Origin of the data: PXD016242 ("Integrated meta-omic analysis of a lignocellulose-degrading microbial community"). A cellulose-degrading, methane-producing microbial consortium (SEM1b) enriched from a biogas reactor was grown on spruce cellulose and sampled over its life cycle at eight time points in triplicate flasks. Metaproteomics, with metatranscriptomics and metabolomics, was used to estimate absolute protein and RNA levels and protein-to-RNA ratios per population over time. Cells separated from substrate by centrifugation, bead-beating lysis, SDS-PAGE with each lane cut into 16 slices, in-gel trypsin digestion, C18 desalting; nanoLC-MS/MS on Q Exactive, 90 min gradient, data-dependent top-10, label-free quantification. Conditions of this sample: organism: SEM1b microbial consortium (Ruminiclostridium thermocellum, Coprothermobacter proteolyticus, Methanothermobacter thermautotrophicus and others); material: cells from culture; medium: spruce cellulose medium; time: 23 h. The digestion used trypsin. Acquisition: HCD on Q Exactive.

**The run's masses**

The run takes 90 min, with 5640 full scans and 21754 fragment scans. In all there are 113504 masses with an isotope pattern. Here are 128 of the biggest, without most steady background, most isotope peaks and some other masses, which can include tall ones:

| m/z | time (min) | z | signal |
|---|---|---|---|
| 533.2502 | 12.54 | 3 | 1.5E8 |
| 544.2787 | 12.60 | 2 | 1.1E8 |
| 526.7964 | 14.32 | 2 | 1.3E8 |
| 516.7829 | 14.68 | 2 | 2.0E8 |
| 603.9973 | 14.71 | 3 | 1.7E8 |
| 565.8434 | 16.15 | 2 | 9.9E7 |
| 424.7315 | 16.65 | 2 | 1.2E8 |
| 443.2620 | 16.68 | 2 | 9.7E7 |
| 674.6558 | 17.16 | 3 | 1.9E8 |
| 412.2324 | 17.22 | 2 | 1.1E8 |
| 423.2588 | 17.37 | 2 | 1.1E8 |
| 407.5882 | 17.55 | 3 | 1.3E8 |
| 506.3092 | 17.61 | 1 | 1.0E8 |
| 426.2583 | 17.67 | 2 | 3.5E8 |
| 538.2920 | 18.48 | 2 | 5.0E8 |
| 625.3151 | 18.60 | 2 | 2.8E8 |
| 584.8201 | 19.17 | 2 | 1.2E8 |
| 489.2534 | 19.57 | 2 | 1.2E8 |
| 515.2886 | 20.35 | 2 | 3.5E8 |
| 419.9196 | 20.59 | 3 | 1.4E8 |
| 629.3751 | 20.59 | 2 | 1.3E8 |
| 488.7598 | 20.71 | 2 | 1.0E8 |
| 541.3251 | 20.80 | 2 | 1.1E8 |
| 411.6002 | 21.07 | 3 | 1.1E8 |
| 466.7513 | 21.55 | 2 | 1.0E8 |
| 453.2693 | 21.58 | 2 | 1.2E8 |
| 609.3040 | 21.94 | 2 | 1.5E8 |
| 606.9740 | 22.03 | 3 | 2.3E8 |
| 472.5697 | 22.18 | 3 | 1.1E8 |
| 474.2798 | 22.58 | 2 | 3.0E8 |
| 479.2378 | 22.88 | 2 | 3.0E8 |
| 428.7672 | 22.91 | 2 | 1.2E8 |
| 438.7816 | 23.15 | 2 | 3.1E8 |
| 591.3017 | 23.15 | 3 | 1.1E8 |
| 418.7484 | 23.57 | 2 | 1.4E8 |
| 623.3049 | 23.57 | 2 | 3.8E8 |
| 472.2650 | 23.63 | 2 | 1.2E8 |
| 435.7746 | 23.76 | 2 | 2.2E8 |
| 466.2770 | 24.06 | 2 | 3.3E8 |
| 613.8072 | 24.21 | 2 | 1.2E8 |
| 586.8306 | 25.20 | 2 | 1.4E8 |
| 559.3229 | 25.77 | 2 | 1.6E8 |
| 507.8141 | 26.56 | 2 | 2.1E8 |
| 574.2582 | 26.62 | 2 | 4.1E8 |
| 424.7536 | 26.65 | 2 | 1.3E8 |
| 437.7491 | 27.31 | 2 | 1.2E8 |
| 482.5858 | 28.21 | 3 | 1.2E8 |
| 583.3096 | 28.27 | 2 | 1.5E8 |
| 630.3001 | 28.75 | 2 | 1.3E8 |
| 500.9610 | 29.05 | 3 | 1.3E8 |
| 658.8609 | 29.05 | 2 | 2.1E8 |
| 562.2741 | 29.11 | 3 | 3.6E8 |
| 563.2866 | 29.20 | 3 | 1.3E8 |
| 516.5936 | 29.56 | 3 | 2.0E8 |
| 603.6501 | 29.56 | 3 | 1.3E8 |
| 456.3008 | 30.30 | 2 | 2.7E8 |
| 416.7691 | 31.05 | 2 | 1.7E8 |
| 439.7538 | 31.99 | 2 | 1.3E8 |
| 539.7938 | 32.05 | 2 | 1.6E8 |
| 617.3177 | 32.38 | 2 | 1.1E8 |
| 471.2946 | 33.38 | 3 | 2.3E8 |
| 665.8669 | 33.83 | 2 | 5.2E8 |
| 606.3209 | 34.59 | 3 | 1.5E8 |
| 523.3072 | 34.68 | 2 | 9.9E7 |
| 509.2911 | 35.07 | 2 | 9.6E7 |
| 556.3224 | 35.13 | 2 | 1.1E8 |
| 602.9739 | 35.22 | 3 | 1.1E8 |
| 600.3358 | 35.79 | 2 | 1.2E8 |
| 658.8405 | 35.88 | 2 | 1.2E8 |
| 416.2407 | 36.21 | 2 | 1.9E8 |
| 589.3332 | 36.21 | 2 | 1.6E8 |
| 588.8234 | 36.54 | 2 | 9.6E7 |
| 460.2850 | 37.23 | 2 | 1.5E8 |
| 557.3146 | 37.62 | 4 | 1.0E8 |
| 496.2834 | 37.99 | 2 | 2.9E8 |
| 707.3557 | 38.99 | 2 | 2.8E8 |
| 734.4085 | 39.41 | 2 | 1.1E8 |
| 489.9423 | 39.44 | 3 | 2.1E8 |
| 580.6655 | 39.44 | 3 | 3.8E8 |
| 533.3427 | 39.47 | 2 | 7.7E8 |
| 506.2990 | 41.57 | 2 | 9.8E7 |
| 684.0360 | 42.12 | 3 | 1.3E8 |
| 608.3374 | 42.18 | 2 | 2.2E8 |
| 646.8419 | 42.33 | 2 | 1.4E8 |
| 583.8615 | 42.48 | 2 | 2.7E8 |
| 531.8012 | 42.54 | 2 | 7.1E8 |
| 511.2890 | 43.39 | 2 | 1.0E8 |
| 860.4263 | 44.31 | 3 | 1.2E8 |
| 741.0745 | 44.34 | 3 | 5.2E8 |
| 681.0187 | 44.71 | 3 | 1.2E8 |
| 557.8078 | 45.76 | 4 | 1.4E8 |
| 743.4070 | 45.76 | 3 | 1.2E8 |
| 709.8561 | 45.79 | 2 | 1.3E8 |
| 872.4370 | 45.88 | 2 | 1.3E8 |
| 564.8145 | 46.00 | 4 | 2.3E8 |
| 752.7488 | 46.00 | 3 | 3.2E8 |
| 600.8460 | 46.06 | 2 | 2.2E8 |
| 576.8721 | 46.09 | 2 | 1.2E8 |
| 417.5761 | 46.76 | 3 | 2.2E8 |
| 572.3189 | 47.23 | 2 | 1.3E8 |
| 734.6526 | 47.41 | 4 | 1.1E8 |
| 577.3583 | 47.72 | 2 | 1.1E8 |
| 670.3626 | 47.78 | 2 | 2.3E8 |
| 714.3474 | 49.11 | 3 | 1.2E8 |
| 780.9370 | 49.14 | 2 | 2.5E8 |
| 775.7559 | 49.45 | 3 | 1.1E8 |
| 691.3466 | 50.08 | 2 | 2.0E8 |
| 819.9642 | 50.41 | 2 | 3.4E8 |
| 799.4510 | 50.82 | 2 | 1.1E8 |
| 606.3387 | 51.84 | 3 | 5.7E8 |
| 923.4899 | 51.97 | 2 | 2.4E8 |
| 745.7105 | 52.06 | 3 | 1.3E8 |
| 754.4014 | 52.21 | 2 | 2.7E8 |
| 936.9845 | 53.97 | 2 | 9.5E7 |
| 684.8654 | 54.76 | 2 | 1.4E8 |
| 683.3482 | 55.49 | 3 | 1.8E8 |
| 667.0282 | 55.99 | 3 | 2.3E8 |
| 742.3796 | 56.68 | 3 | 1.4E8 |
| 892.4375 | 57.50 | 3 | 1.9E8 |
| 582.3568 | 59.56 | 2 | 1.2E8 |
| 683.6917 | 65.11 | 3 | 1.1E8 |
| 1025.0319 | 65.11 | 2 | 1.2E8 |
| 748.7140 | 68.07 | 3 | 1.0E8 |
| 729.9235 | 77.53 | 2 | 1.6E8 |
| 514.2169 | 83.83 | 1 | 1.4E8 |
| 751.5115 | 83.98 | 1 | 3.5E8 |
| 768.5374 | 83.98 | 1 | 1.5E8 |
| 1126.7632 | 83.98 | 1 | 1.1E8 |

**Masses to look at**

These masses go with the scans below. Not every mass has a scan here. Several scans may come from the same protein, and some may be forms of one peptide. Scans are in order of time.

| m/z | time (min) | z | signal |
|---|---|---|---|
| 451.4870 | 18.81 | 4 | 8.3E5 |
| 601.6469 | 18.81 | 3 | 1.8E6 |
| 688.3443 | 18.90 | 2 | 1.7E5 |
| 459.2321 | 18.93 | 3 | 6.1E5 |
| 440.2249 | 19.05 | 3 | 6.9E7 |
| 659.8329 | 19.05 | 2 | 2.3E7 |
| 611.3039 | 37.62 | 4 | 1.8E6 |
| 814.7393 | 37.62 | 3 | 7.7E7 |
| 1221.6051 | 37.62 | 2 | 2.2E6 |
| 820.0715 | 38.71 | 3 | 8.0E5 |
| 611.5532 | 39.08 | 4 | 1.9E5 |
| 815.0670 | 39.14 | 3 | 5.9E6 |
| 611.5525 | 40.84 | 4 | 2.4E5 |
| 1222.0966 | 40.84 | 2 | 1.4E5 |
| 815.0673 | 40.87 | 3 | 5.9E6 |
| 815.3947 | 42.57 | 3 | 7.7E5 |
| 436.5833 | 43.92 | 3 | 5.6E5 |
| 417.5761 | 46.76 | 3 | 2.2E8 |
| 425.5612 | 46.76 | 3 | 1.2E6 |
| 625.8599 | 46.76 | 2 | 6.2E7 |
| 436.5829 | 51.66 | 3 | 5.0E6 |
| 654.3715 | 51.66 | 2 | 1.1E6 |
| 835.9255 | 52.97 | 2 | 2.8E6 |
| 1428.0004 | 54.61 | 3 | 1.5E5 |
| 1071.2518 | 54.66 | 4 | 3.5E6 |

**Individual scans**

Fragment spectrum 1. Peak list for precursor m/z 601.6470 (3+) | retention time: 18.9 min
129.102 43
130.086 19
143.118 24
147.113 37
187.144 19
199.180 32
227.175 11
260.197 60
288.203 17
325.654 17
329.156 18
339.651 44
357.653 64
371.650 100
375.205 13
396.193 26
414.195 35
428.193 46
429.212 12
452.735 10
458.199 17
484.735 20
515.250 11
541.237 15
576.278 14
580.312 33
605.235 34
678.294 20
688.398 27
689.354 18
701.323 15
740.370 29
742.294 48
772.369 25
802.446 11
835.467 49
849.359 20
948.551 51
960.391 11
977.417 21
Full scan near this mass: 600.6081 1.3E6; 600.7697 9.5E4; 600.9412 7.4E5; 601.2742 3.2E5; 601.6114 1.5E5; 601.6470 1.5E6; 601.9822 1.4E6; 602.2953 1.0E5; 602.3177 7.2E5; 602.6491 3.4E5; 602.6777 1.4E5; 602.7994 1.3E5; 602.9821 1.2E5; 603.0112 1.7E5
Marked peaks:
ion	m/z
y1-18	129.102
y1-17	130.086
y1	147.113
internal LL-28	199.180
internal LL	227.175
y2	260.197
b3	329.156
b6^2+	371.650
b7^2+	428.193
internal GKQD	429.212
b4	458.199
b8^2+	484.735
b5-64	541.237
precursor-64^3+	580.312
b5	605.235
b6-64	678.294
y6	688.398
b6	742.294
b13^2+	772.369
y7	835.467
y8	948.551
Candidate: RGDEM[+15.9949]HLLFGKQDIK - 99%
Protein: ABC transporter related protein (Cthe_1862, A3DGK4, Acetivibrio thermocellus)

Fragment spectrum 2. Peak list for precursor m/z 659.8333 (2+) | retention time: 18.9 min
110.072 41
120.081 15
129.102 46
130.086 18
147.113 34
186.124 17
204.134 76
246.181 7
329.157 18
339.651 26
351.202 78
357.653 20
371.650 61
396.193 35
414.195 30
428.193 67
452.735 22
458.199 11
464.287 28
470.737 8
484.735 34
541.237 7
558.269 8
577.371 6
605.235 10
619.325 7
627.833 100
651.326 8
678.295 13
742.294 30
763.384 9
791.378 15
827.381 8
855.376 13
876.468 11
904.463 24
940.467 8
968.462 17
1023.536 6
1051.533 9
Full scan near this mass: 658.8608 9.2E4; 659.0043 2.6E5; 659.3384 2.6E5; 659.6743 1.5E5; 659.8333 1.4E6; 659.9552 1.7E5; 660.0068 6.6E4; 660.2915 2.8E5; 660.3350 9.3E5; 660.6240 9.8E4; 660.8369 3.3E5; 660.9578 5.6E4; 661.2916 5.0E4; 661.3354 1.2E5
Compared with scan 1, the neutral mass is about 484.27 Da lighter. The peaks in common include that scan's b3, b4, b5, b6, b6^2+, b7^2+, b8^2+ and y1. Moved by the same mass: scan 1's y6 to 204.134 (y2 here), y7 to 351.202 (y3 here), y8 to 464.287 (y4 here).
Marked peaks:
ion	m/z
H immonium	110.072
F immonium	120.081
y1-18	129.102
y1-17	130.086
y1	147.113
y2-18	186.124
y2	204.134
b3	329.157
y3	351.202
b6^2+	371.650
b7^2+	428.193
b4	458.199
y4	464.287
b8^2+	484.735
b5-64	541.237
b9^2+	558.269
y5	577.371
b5	605.235
precursor-64^2+	627.833
b6-64	678.295
b6	742.294
b7-64	791.378
a7	827.381
b7	855.376
b8-64	904.463
a8	940.467
b8	968.462
b9-64	1051.533
Candidate: RGDEM[+15.9949]HLLFGK - 99%
Protein: ABC transporter related protein (Cthe_1862, A3DGK4, Acetivibrio thermocellus)

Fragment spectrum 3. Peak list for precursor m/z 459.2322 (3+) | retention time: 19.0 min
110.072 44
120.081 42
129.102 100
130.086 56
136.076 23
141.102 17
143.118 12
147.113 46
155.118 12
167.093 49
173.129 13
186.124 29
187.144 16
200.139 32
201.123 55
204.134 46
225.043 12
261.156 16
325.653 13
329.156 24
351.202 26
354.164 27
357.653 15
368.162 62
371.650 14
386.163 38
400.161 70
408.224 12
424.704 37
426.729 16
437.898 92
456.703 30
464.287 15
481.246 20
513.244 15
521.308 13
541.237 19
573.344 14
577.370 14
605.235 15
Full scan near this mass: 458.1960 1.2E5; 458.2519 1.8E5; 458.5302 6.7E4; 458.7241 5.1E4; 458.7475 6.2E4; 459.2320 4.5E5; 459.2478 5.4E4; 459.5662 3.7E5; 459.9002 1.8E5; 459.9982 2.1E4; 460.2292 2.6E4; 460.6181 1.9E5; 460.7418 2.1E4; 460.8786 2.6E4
Relative to scan 2, this peptide measures about 57.02 Da heavier. The peaks in common include scan 2's b3, b5, y1, y2, y3, y4 and y5. Moved by the same mass, divided by the ion's charge: scan 2's b6^2+ to 400.161, b7^2+ to 456.703, b8^2+ to 513.244.
Marked peaks:
ion	m/z
H immonium	110.072
F immonium	120.081
y1-18	129.102
y1-17	130.086
y1	147.113
y2-18	186.124
y2	204.134
b3	329.156
y3	351.202
b6^2+	400.161
precursor-64^3+	437.898
b7^2+	456.703
y4	464.287
b8^2+	513.244
b5-64	541.237
y5	577.370
b5	605.235
Candidate: RGDEM[+15.9949]H[+57.0215]LLFGK - 90%
Protein: ABC transporter related protein (Cthe_1862, A3DGK4, Acetivibrio thermocellus)

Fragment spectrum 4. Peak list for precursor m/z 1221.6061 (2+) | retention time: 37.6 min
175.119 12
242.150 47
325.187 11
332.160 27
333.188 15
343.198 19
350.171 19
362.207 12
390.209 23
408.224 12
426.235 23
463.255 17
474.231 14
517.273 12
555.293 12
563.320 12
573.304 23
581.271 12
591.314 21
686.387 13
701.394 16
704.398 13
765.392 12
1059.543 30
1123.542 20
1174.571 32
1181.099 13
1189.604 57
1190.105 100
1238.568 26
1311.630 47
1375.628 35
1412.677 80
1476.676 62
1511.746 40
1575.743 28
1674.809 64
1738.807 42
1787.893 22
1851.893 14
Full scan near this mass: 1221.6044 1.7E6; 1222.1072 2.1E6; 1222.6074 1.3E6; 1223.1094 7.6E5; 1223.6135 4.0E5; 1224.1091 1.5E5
Marked peaks:
ion	m/z
y1	175.119
b2	242.150
b3-18	325.187
internal TTF-18	332.160
y3	333.188
b3	343.198
internal TTF	350.171
internal TFI	362.207
b4-18	426.235
internal TTFI	463.255
y5-64	517.273
a5	563.320
b5-18	573.304
y5	581.271
b5	591.314
b6-18	686.387
y7-64	701.394
b6	704.398
y7	765.392
y10-64	1059.543
y10	1123.542
y11-64	1174.571
precursor-64^2+	1189.604
precursor-64^2+ isotope	1190.105
y11	1238.568
y12-64	1311.630
y12	1375.628
y13-64	1412.677
y13	1476.676
y14-64	1511.746
y14	1575.743
y15-64	1674.809
y15	1738.807
y16-64	1787.893
y16	1851.893
Candidate: LQTTFIYVTHDQTEALTM[+15.9949]GTR - 99%
Protein: ABC transporter related protein (Cthe_1862, A3DGK4, Acetivibrio thermocellus)

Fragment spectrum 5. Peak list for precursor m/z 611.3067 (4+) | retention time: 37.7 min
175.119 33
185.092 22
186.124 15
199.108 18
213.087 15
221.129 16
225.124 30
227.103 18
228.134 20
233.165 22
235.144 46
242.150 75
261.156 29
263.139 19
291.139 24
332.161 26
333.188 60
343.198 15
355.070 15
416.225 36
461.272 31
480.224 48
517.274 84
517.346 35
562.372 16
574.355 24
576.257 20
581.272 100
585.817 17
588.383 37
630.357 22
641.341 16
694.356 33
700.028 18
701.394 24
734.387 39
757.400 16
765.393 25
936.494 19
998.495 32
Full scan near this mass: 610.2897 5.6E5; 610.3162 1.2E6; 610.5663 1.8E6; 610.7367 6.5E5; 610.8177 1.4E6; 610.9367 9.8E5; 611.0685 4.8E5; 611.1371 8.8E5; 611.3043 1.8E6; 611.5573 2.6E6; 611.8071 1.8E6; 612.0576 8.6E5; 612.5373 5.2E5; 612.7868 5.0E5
The same neutral mass as scan 4, at another charge and at about the same time. Recurring here: scan 4's b2, b3, y1, y3, y5 and y7.
Marked peaks:
ion	m/z
y1	175.119
b2-17	225.124
b2	242.150
y5^2+	291.139
y3	333.188
b3	343.198
y4-64	416.225
y4	480.224
y5-64	517.274
y5	581.272
y6-64	630.357
y6	694.356
y7-64	701.394
y7	765.393
Candidate: LQTTFIYVTHDQTEALTM[+15.9949]GTR - 90%
Protein: ABC transporter related protein (Cthe_1862, A3DGK4, Acetivibrio thermocellus)
Likely interfering peptide: YVQHILDEVC[+57.0215]ITVNK/3 at m/z 610.99, with y2 261.156, b2 263.139, y4 461.272, y5 574.355, b5 641.341, y6 734.387, b8 998.495

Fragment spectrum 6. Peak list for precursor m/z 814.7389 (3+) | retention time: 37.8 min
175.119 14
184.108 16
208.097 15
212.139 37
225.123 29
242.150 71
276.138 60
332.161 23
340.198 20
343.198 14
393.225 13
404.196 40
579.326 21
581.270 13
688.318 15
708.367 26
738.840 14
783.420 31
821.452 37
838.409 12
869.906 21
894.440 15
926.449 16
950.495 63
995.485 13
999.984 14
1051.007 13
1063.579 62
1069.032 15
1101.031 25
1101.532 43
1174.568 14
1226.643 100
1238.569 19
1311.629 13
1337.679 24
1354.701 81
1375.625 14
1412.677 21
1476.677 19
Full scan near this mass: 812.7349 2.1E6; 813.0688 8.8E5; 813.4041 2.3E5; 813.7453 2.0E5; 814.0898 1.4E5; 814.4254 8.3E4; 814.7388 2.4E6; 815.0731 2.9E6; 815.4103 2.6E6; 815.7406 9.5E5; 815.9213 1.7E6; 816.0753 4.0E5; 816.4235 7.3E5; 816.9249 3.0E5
Same neutral mass as scan 4, in a different charge state and at about the same time. Shared peaks include that scan's b2, b3, y1, y5, y11, y12 and y13.
Marked peaks:
ion	m/z
y1	175.119
b2-17	225.123
b2	242.150
b3	343.198
y5	581.270
y12^2+	688.318
y13^2+	738.840
y15^2+	869.906
y8	894.440
y16^2+	926.449
y9	995.485
y17^2+	999.984
y19-64^2+	1069.032
y19^2+	1101.031
y19^2+ isotope	1101.532
y11-64	1174.568
y11	1238.569
y12-64	1311.629
y12	1375.625
y13-64	1412.677
y13	1476.677
Candidate: LQTTFIYVTHDQTEALTM[+15.9949]GTR - 99%
Protein: ABC transporter related protein (Cthe_1862, A3DGK4, Acetivibrio thermocellus)

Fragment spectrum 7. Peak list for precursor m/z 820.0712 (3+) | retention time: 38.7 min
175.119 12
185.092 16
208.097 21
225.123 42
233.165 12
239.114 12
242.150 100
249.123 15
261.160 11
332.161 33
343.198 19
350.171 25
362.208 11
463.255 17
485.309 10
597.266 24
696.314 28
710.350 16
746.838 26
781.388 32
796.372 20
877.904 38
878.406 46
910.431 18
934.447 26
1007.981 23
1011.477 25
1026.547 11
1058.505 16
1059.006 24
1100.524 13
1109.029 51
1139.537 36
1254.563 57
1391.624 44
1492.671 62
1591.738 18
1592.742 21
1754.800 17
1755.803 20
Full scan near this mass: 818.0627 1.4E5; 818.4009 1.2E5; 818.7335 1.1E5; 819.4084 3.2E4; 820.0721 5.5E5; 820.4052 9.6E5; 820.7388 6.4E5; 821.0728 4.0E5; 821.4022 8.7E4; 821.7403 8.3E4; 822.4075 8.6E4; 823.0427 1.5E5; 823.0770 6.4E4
Against scan 5, the neutral mass is about 15.99 Da heavier. Recurring here: scan 5's b2, b3 and y1. Shifted by that mass: that scan's y5 to 597.266, y6 to 710.350, y7 to 781.388.
Marked peaks:
ion	m/z
y1	175.119
b2-17	225.123
internal FI-28	233.165
internal TH	239.114
b2	242.150
internal TF	249.123
internal FI	261.160
internal TTF-18	332.161
b3	343.198
internal TTF	350.171
internal TFI	362.208
internal TTFI	463.255
y5	597.266
y12^2+	696.314
y6	710.350
y13^2+	746.838
y7	781.388
y14^2+	796.372
y15^2+	877.904
y15^2+ isotope	878.406
y8	910.431
y16^2+	934.447
y17^2+	1007.981
y9	1011.477
y18^2+	1058.505
y18^2+ isotope	1059.006
y19-17^2+	1100.524
y19^2+	1109.029
y10	1139.537
y11	1254.563
y12	1391.624
y13	1492.671
y14	1591.738
y14 isotope	1592.742
y15	1754.800
y15 isotope	1755.803
Candidate: LQTTFIYVTHDQTEALTM[+31.9898]GTR - 85%
Protein: ABC transporter related protein (Cthe_1862, A3DGK4, Acetivibrio thermocellus)

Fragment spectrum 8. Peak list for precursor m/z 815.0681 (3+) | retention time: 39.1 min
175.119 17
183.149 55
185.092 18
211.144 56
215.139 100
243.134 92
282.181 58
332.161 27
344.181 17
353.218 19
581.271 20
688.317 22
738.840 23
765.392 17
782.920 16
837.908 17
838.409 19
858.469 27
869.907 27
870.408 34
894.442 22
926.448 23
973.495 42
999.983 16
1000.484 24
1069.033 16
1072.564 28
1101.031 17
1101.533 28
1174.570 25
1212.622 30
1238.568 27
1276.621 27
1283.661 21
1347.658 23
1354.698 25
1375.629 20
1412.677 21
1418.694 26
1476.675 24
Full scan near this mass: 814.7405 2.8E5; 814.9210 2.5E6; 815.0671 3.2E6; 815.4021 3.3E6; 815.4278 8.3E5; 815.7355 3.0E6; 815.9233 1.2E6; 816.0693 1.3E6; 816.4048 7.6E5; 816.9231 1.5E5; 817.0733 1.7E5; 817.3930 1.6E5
Compared with scan 5, the neutral mass is about 0.98 Da heavier. The peaks in common include scan 5's y1, y5 and y7. Moved by the same mass: scan 5's b2 to 243.134, b3 to 344.181.
Marked peaks:
ion	m/z
y1	175.119
a2	215.139
b2	243.134
b3	344.181
y5	581.271
y12^2+	688.317
y13^2+	738.840
y7	765.392
y15-64^2+	837.908
y15-64^2+ isotope	838.409
y15^2+	869.907
y15^2+ isotope	870.408
y8	894.442
y16^2+	926.448
y17^2+	999.983
y17^2+ isotope	1000.484
y19-64^2+	1069.033
y19^2+	1101.031
y19^2+ isotope	1101.533
y11-64	1174.570
y11	1238.568
y12	1375.629
y13-64	1412.677
y13	1476.675
Candidate: LQ[+0.9840]TTFIYVTHDQTEALTM[+15.9949]GTR - 95%
Protein: ABC transporter related protein (Cthe_1862, A3DGK4, Acetivibrio thermocellus)

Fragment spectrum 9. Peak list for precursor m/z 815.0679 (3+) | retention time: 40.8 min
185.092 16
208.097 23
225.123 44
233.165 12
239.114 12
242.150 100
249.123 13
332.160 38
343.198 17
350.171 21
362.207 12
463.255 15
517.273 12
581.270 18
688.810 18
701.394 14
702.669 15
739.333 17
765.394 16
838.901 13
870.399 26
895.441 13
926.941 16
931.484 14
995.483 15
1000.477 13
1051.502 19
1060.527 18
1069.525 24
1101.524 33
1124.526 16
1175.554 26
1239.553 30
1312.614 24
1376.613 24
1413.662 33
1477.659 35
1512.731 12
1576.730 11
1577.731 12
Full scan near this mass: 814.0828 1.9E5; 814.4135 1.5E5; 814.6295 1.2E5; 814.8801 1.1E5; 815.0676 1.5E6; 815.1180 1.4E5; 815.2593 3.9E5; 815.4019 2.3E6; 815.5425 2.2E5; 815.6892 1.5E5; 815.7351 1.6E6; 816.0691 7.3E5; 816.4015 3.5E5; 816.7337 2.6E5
Compared with scan 5, the neutral mass is about 0.98 Da heavier. Shared peaks include that scan's b2, b3, y5 and y7.
Marked peaks:
ion	m/z
b2-17	225.123
internal TH	239.114
b2	242.150
internal TF	249.123
internal TTF-18	332.160
b3	343.198
internal TTF	350.171
internal TFI	362.207
internal TTFI	463.255
y5-64	517.273
y5	581.270
y12^2+	688.810
y7-64	701.394
y13^2+	739.333
y7	765.394
y15^2+	870.399
y16^2+	926.941
y9-64	931.484
y9	995.483
y17^2+	1000.477
y10-64	1060.527
y19-64^2+	1069.525
y19^2+	1101.524
y10	1124.526
y11-64	1175.554
y11	1239.553
y12-64	1312.614
y12	1376.613
y13-64	1413.662
y13	1477.659
y14-64	1512.731
y14	1576.730
y14 isotope	1577.731
Candidate: LQTTFIYVTHDQ[+0.9840]TEALTM[+15.9949]GTR - 99%
Protein: ABC transporter related protein (Cthe_1862, A3DGK4, Acetivibrio thermocellus)

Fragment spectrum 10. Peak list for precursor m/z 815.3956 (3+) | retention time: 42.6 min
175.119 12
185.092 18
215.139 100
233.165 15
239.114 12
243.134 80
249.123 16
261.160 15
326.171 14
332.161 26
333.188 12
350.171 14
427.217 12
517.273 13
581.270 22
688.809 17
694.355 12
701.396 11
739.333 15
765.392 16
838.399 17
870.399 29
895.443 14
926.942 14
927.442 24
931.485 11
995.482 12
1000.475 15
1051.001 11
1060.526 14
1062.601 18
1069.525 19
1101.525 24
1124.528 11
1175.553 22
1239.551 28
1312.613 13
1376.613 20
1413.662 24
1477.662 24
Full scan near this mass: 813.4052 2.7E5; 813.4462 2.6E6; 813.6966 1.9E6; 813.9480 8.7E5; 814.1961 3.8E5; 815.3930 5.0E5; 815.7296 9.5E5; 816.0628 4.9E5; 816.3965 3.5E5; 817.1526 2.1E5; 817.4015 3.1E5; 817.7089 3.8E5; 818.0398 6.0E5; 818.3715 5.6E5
Compared with scan 8, the neutral mass is about 0.98 Da heavier. The peaks in common include that scan's b2, y1, y5 and y7. Moved by the same mass, divided by the ion's charge: scan 8's y11 to 1239.551, y12 to 1376.613, y12^2+ to 688.809, y13 to 1477.662, y13^2+ to 739.333.
Marked peaks:
ion	m/z
y1	175.119
a2	215.139
internal FI-28	233.165
internal TH	239.114
b2	243.134
internal TF	249.123
internal FI	261.160
b3-18	326.171
internal TTF-18	332.161
y3	333.188
internal TTF	350.171
b4-18	427.217
y5-64	517.273
y5	581.270
y12^2+	688.809
y6	694.355
y7-64	701.396
y13^2+	739.333
y7	765.392
y15-64^2+	838.399
y15^2+	870.399
y16^2+	926.942
y16^2+ isotope	927.442
y9-64	931.485
y9	995.482
y17^2+	1000.475
y18^2+	1051.001
y10-64	1060.526
y19-64^2+	1069.525
y19^2+	1101.525
y10	1124.528
y11-64	1175.553
y11	1239.551
y12-64	1312.613
y12	1376.613
y13-64	1413.662
y13	1477.662
Candidate: LQ[+0.9840]TTFIYVTHDQ[+0.9840]TEALTM[+15.9949]GTR - 95%
Protein: ABC transporter related protein (Cthe_1862, A3DGK4, Acetivibrio thermocellus)

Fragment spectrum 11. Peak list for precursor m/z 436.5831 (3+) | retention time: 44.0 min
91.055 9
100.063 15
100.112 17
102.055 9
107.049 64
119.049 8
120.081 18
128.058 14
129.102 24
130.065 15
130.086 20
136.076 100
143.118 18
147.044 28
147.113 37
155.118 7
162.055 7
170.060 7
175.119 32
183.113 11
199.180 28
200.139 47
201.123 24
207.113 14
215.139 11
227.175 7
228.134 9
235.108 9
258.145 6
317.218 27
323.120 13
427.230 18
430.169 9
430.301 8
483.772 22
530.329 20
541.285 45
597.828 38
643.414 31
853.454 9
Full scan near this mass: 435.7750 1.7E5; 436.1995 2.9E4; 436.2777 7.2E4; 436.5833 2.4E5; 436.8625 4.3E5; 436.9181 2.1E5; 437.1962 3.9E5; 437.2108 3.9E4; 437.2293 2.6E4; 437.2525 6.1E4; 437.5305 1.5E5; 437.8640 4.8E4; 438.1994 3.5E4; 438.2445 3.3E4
Marked peaks:
ion	m/z
E immonium	102.055
y1	175.119
a2	199.180
b2	227.175
y6^2+	427.230
y7^2+	483.772
y4	530.329
y8^2+	541.285
y9^2+	597.828
y6	853.454
Candidate: ILDIEH[+57.0215]LLER - 65% or ILDIE[+57.0215]HLLER - 10%
Positional isomers that this scan does not fully resolve.
Protein: ABC transporter related protein (Cthe_1862, A3DGK4, Acetivibrio thermocellus), if the peptide is right

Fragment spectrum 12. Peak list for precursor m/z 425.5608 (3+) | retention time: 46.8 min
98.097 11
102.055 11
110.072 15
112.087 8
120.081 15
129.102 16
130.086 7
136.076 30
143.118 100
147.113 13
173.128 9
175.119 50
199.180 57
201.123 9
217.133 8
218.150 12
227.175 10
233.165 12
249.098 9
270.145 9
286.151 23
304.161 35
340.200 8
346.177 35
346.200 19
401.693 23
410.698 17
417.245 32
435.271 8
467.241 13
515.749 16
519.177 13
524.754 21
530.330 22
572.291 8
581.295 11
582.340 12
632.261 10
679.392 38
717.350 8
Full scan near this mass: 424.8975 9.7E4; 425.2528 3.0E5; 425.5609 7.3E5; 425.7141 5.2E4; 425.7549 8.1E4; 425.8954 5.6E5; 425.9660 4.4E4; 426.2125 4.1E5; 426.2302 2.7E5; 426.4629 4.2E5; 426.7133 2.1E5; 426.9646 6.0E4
Marked peaks:
ion	m/z
E immonium	102.055
H immonium	110.072
R-17 immonium	112.087
y1	175.119
a2	199.180
b2	227.175
y2-18	286.151
y2	304.161
y6-18^2+	401.693
y6^2+	410.698
y3	417.245
y7^2+	467.241
y8-18^2+	515.749
internal DIE[+23.9581]H	519.177
y8^2+	524.754
y4	530.330
y9-18^2+	572.291
y9^2+	581.295
Candidate: ILDIEHLLER and an aluminium ion in place of three protons (+23.958 Da), position not fixed by the fragments - 90%
Protein: ABC transporter related protein (Cthe_1862, A3DGK4, Acetivibrio thermocellus)

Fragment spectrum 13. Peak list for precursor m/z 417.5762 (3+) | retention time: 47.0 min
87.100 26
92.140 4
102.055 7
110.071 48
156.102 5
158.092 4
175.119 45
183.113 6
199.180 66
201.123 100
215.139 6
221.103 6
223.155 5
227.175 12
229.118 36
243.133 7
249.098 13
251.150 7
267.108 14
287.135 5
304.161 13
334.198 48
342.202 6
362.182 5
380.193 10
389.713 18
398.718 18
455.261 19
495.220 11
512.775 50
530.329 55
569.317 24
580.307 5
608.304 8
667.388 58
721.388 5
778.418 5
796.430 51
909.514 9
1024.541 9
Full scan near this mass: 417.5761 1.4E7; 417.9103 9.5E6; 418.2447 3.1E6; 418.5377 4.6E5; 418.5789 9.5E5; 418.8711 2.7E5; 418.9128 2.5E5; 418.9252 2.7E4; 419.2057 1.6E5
Relative to scan 12, this peptide measures about 23.95 Da lighter. The peaks in common include that scan's b2, y1, y2 and y4. Shifted by that mass, divided by the ion's charge: scan 12's y6^2+ to 398.718, y7^2+ to 455.261, y8^2+ to 512.775, y9^2+ to 569.317.
Marked peaks:
ion	m/z
E immonium	102.055
H immonium	110.071
y1-17	158.092
y1	175.119
a2	199.180
internal LD-28	201.123
internal IE-28	215.139
internal HL-28	223.155
b2	227.175
internal LD	229.118
internal IE	243.133
internal EH-18	249.098
internal HL	251.150
internal EH	267.108
y2-17	287.135
y2	304.161
y5^2+	334.198
b3	342.202
internal IEH-18	362.182
internal IEH	380.193
y6-18^2+	389.713
y6^2+	398.718
y7^2+	455.261
internal DIEH	495.220
y8^2+	512.775
y4	530.329
y9^2+	569.317
y5	667.388
b6	721.388
y6-18	778.418
y6	796.430
y7	909.514
y8	1024.541
Candidate: ILDIEHLLER - 99%
Protein: ABC transporter related protein (Cthe_1862, A3DGK4, Acetivibrio thermocellus)

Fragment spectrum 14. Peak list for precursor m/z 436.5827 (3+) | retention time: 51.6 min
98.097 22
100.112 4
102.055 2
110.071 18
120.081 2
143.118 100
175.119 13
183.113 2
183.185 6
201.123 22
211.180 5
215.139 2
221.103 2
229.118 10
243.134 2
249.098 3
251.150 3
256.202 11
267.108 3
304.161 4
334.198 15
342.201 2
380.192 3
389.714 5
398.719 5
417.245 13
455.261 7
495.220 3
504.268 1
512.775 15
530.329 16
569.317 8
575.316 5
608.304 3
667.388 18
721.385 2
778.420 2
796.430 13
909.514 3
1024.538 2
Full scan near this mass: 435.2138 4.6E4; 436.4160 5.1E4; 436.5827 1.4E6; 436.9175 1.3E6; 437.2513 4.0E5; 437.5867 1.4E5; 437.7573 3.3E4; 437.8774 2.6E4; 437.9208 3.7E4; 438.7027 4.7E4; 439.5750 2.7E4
Relative to scan 13, this peptide measures about 57.02 Da heavier. The peaks in common include scan 13's y5^2+, y6, y6^2+, y7, y7^2+, y8, y8^2+ and y9^2+.
Marked peaks:
ion	m/z
E immonium	102.055
H immonium	110.071
a1	143.118
y1	175.119
internal LD-28	201.123
internal IE-28	215.139
internal LD	229.118
internal IE	243.134
internal EH-18	249.098
internal HL	251.150
a2	256.202
internal EH	267.108
y2	304.161
y5^2+	334.198
internal LDI	342.201
internal IEH	380.192
y6^2+	398.719
y3	417.245
y7^2+	455.261
internal DIEH	495.220
y8^2+	512.775
y4	530.329
y9^2+	569.317
y5	667.388
y6	796.430
y7	909.514
y8	1024.538
Candidate: [+57.0215]-ILDIEHLLER - 90%
Protein: ABC transporter related protein (Cthe_1862, A3DGK4, Acetivibrio thermocellus)

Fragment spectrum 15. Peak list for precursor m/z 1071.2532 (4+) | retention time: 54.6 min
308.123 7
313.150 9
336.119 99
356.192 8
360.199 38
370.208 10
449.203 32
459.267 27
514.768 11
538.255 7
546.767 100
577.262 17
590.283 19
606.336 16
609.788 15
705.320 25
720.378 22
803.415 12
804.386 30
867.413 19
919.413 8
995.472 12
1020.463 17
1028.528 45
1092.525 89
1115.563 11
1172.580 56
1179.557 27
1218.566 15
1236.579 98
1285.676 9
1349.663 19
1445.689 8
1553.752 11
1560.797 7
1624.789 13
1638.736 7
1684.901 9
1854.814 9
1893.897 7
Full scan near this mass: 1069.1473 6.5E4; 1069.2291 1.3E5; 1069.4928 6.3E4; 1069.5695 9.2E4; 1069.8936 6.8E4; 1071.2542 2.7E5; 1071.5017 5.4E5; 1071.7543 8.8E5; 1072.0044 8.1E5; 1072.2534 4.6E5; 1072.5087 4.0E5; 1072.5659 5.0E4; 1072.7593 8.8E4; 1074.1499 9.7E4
Marked peaks:
ion	m/z
a3	308.123
internal PTN	313.150
b3	336.119
internal QQV	356.192
y3	360.199
internal IQQ	370.208
b4	449.203
y4	459.267
y9-64^2+	514.768
y9-17^2+	538.255
y9^2+	546.767
b5	577.262
y10^2+	590.283
y5	606.336
y11-18^2+	609.788
b6	705.320
y6	720.378
y7-64	803.415
b7	804.386
y7	867.413
b8	919.413
y8	995.472
b9	1020.463
y9-64	1028.528
y9	1092.525
y10-64	1115.563
y11-64	1172.580
y10	1179.557
b11	1218.566
y11	1236.579
y12	1349.663
b13	1445.689
y14	1553.752
y15-64	1560.797
y15	1624.789
b16	1893.897
Candidate: DGYIQQVDTPTNLYERPC[+57.0215]NM[+15.9949]FVAGFIGSPQM[+15.9949]NFVNAR - 99%
Protein: ABC transporter related protein (Cthe_1862, A3DGK4, Acetivibrio thermocellus)

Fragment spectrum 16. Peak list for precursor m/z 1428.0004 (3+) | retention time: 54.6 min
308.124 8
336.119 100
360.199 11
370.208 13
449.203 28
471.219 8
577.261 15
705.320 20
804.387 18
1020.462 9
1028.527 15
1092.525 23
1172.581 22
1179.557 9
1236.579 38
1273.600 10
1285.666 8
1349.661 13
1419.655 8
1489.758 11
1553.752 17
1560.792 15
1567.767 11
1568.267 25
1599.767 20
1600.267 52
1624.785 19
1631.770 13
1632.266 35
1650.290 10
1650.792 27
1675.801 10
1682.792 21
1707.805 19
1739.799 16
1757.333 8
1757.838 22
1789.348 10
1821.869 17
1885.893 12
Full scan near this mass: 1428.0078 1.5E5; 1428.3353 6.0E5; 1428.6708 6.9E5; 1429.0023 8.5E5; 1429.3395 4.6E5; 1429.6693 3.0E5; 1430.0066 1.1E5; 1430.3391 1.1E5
Same neutral mass as scan 15, at another charge and at about the same time. Recurring here: that scan's b9, y3, y9, y10, y11, y12, y14 and y15.
Marked peaks:
ion	m/z
a3	308.124
b3	336.119
y3	360.199
internal IQQ	370.208
b4	449.203
internal QQVD	471.219
b5	577.261
b6	705.320
b7	804.387
b9	1020.462
y9-64	1028.527
y9	1092.525
y11-64	1172.581
y10	1179.557
y11	1236.579
y12-64	1285.666
y12	1349.661
y14-64	1489.758
y14	1553.752
y15-64	1560.792
y28-64^2+	1599.767
y28-64^2+ isotope	1600.267
y15	1624.785
y28^2+	1631.770
y28^2+ isotope	1632.266
y30-64^2+	1707.805
y30^2+	1739.799
y31-64^2+	1757.333
y31-64^2+ isotope	1757.838
y31^2+	1789.348
Candidate: DGYIQQVDTPTNLYERPC[+57.0215]NM[+15.9949]FVAGFIGSPQM[+15.9949]NFVNAR - 90%
Protein: ABC transporter related protein (Cthe_1862, A3DGK4, Acetivibrio thermocellus)

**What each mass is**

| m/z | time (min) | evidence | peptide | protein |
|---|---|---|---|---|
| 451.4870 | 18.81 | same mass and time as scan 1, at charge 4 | RGDEM[+15.9949]HLLFGKQDIK | ABC transporter related protein (A3DGK4) |
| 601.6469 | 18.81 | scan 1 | RGDEM[+15.9949]HLLFGKQDIK | ABC transporter related protein (A3DGK4) |
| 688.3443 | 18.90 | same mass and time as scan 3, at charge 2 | RGDEM[+15.9949]H[+57.0215]LLFGK | ABC transporter related protein (A3DGK4) |
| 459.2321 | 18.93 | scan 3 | RGDEM[+15.9949]H[+57.0215]LLFGK | ABC transporter related protein (A3DGK4) |
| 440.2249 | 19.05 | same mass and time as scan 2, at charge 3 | RGDEM[+15.9949]HLLFGK | ABC transporter related protein (A3DGK4) |
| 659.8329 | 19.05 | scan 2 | RGDEM[+15.9949]HLLFGK | ABC transporter related protein (A3DGK4) |
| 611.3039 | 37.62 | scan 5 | LQTTFIYVTHDQTEALTM[+15.9949]GTR | ABC transporter related protein (A3DGK4) |
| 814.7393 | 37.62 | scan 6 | LQTTFIYVTHDQTEALTM[+15.9949]GTR | ABC transporter related protein (A3DGK4) |
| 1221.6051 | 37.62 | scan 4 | LQTTFIYVTHDQTEALTM[+15.9949]GTR | ABC transporter related protein (A3DGK4) |
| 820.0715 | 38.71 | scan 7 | LQTTFIYVTHDQTEALTM[+31.9898]GTR | ABC transporter related protein (A3DGK4) |
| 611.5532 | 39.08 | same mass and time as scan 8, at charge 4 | LQ[+0.9840]TTFIYVTHDQTEALTM[+15.9949]GTR | ABC transporter related protein (A3DGK4) |
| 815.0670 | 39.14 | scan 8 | LQ[+0.9840]TTFIYVTHDQTEALTM[+15.9949]GTR | ABC transporter related protein (A3DGK4) |
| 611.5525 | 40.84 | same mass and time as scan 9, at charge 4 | LQTTFIYVTHDQ[+0.9840]TEALTM[+15.9949]GTR | ABC transporter related protein (A3DGK4) |
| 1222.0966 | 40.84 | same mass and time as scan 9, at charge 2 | LQTTFIYVTHDQ[+0.9840]TEALTM[+15.9949]GTR | ABC transporter related protein (A3DGK4) |
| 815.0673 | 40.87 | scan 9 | LQTTFIYVTHDQ[+0.9840]TEALTM[+15.9949]GTR | ABC transporter related protein (A3DGK4) |
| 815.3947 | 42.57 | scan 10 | LQ[+0.9840]TTFIYVTHDQ[+0.9840]TEALTM[+15.9949]GTR | ABC transporter related protein (A3DGK4) |
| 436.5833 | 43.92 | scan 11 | ILDIEH[+57.0215]LLER (uncertain) | ABC transporter related protein (A3DGK4), if the peptide is right |
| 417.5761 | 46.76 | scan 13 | ILDIEHLLER | ABC transporter related protein (A3DGK4) |
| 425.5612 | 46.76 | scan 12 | ILDIEHLLER + an aluminium ion in place of three protons (+23.958 Da) (site open) | ABC transporter related protein (A3DGK4) |
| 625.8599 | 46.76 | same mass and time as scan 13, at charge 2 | ILDIEHLLER | ABC transporter related protein (A3DGK4) |
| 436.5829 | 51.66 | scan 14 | [+57.0215]-ILDIEHLLER | ABC transporter related protein (A3DGK4) |
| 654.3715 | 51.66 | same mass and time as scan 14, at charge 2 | [+57.0215]-ILDIEHLLER | ABC transporter related protein (A3DGK4) |
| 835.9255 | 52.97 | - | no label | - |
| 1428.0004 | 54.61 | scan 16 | DGYIQQVDTPTNLYERPC[+57.0215]NM[+15.9949]FVAGFIGSPQM[+15.9949]NFVNAR | ABC transporter related protein (A3DGK4) |
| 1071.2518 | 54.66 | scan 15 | DGYIQQVDTPTNLYERPC[+57.0215]NM[+15.9949]FVAGFIGSPQM[+15.9949]NFVNAR | ABC transporter related protein (A3DGK4) |

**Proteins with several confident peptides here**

- Scans 1, 2, 3, 4, 5, 6, 7, 8, 9, 10, 12, 13, 14, 15 and 16: 5 peptides of ABC transporter related protein (Cthe_1862, A3DGK4, Acetivibrio thermocellus). These scans cover residues 121-130, 184-204, 210-246 and 250-264 of its 370 residues. Scan 11 may belong here too.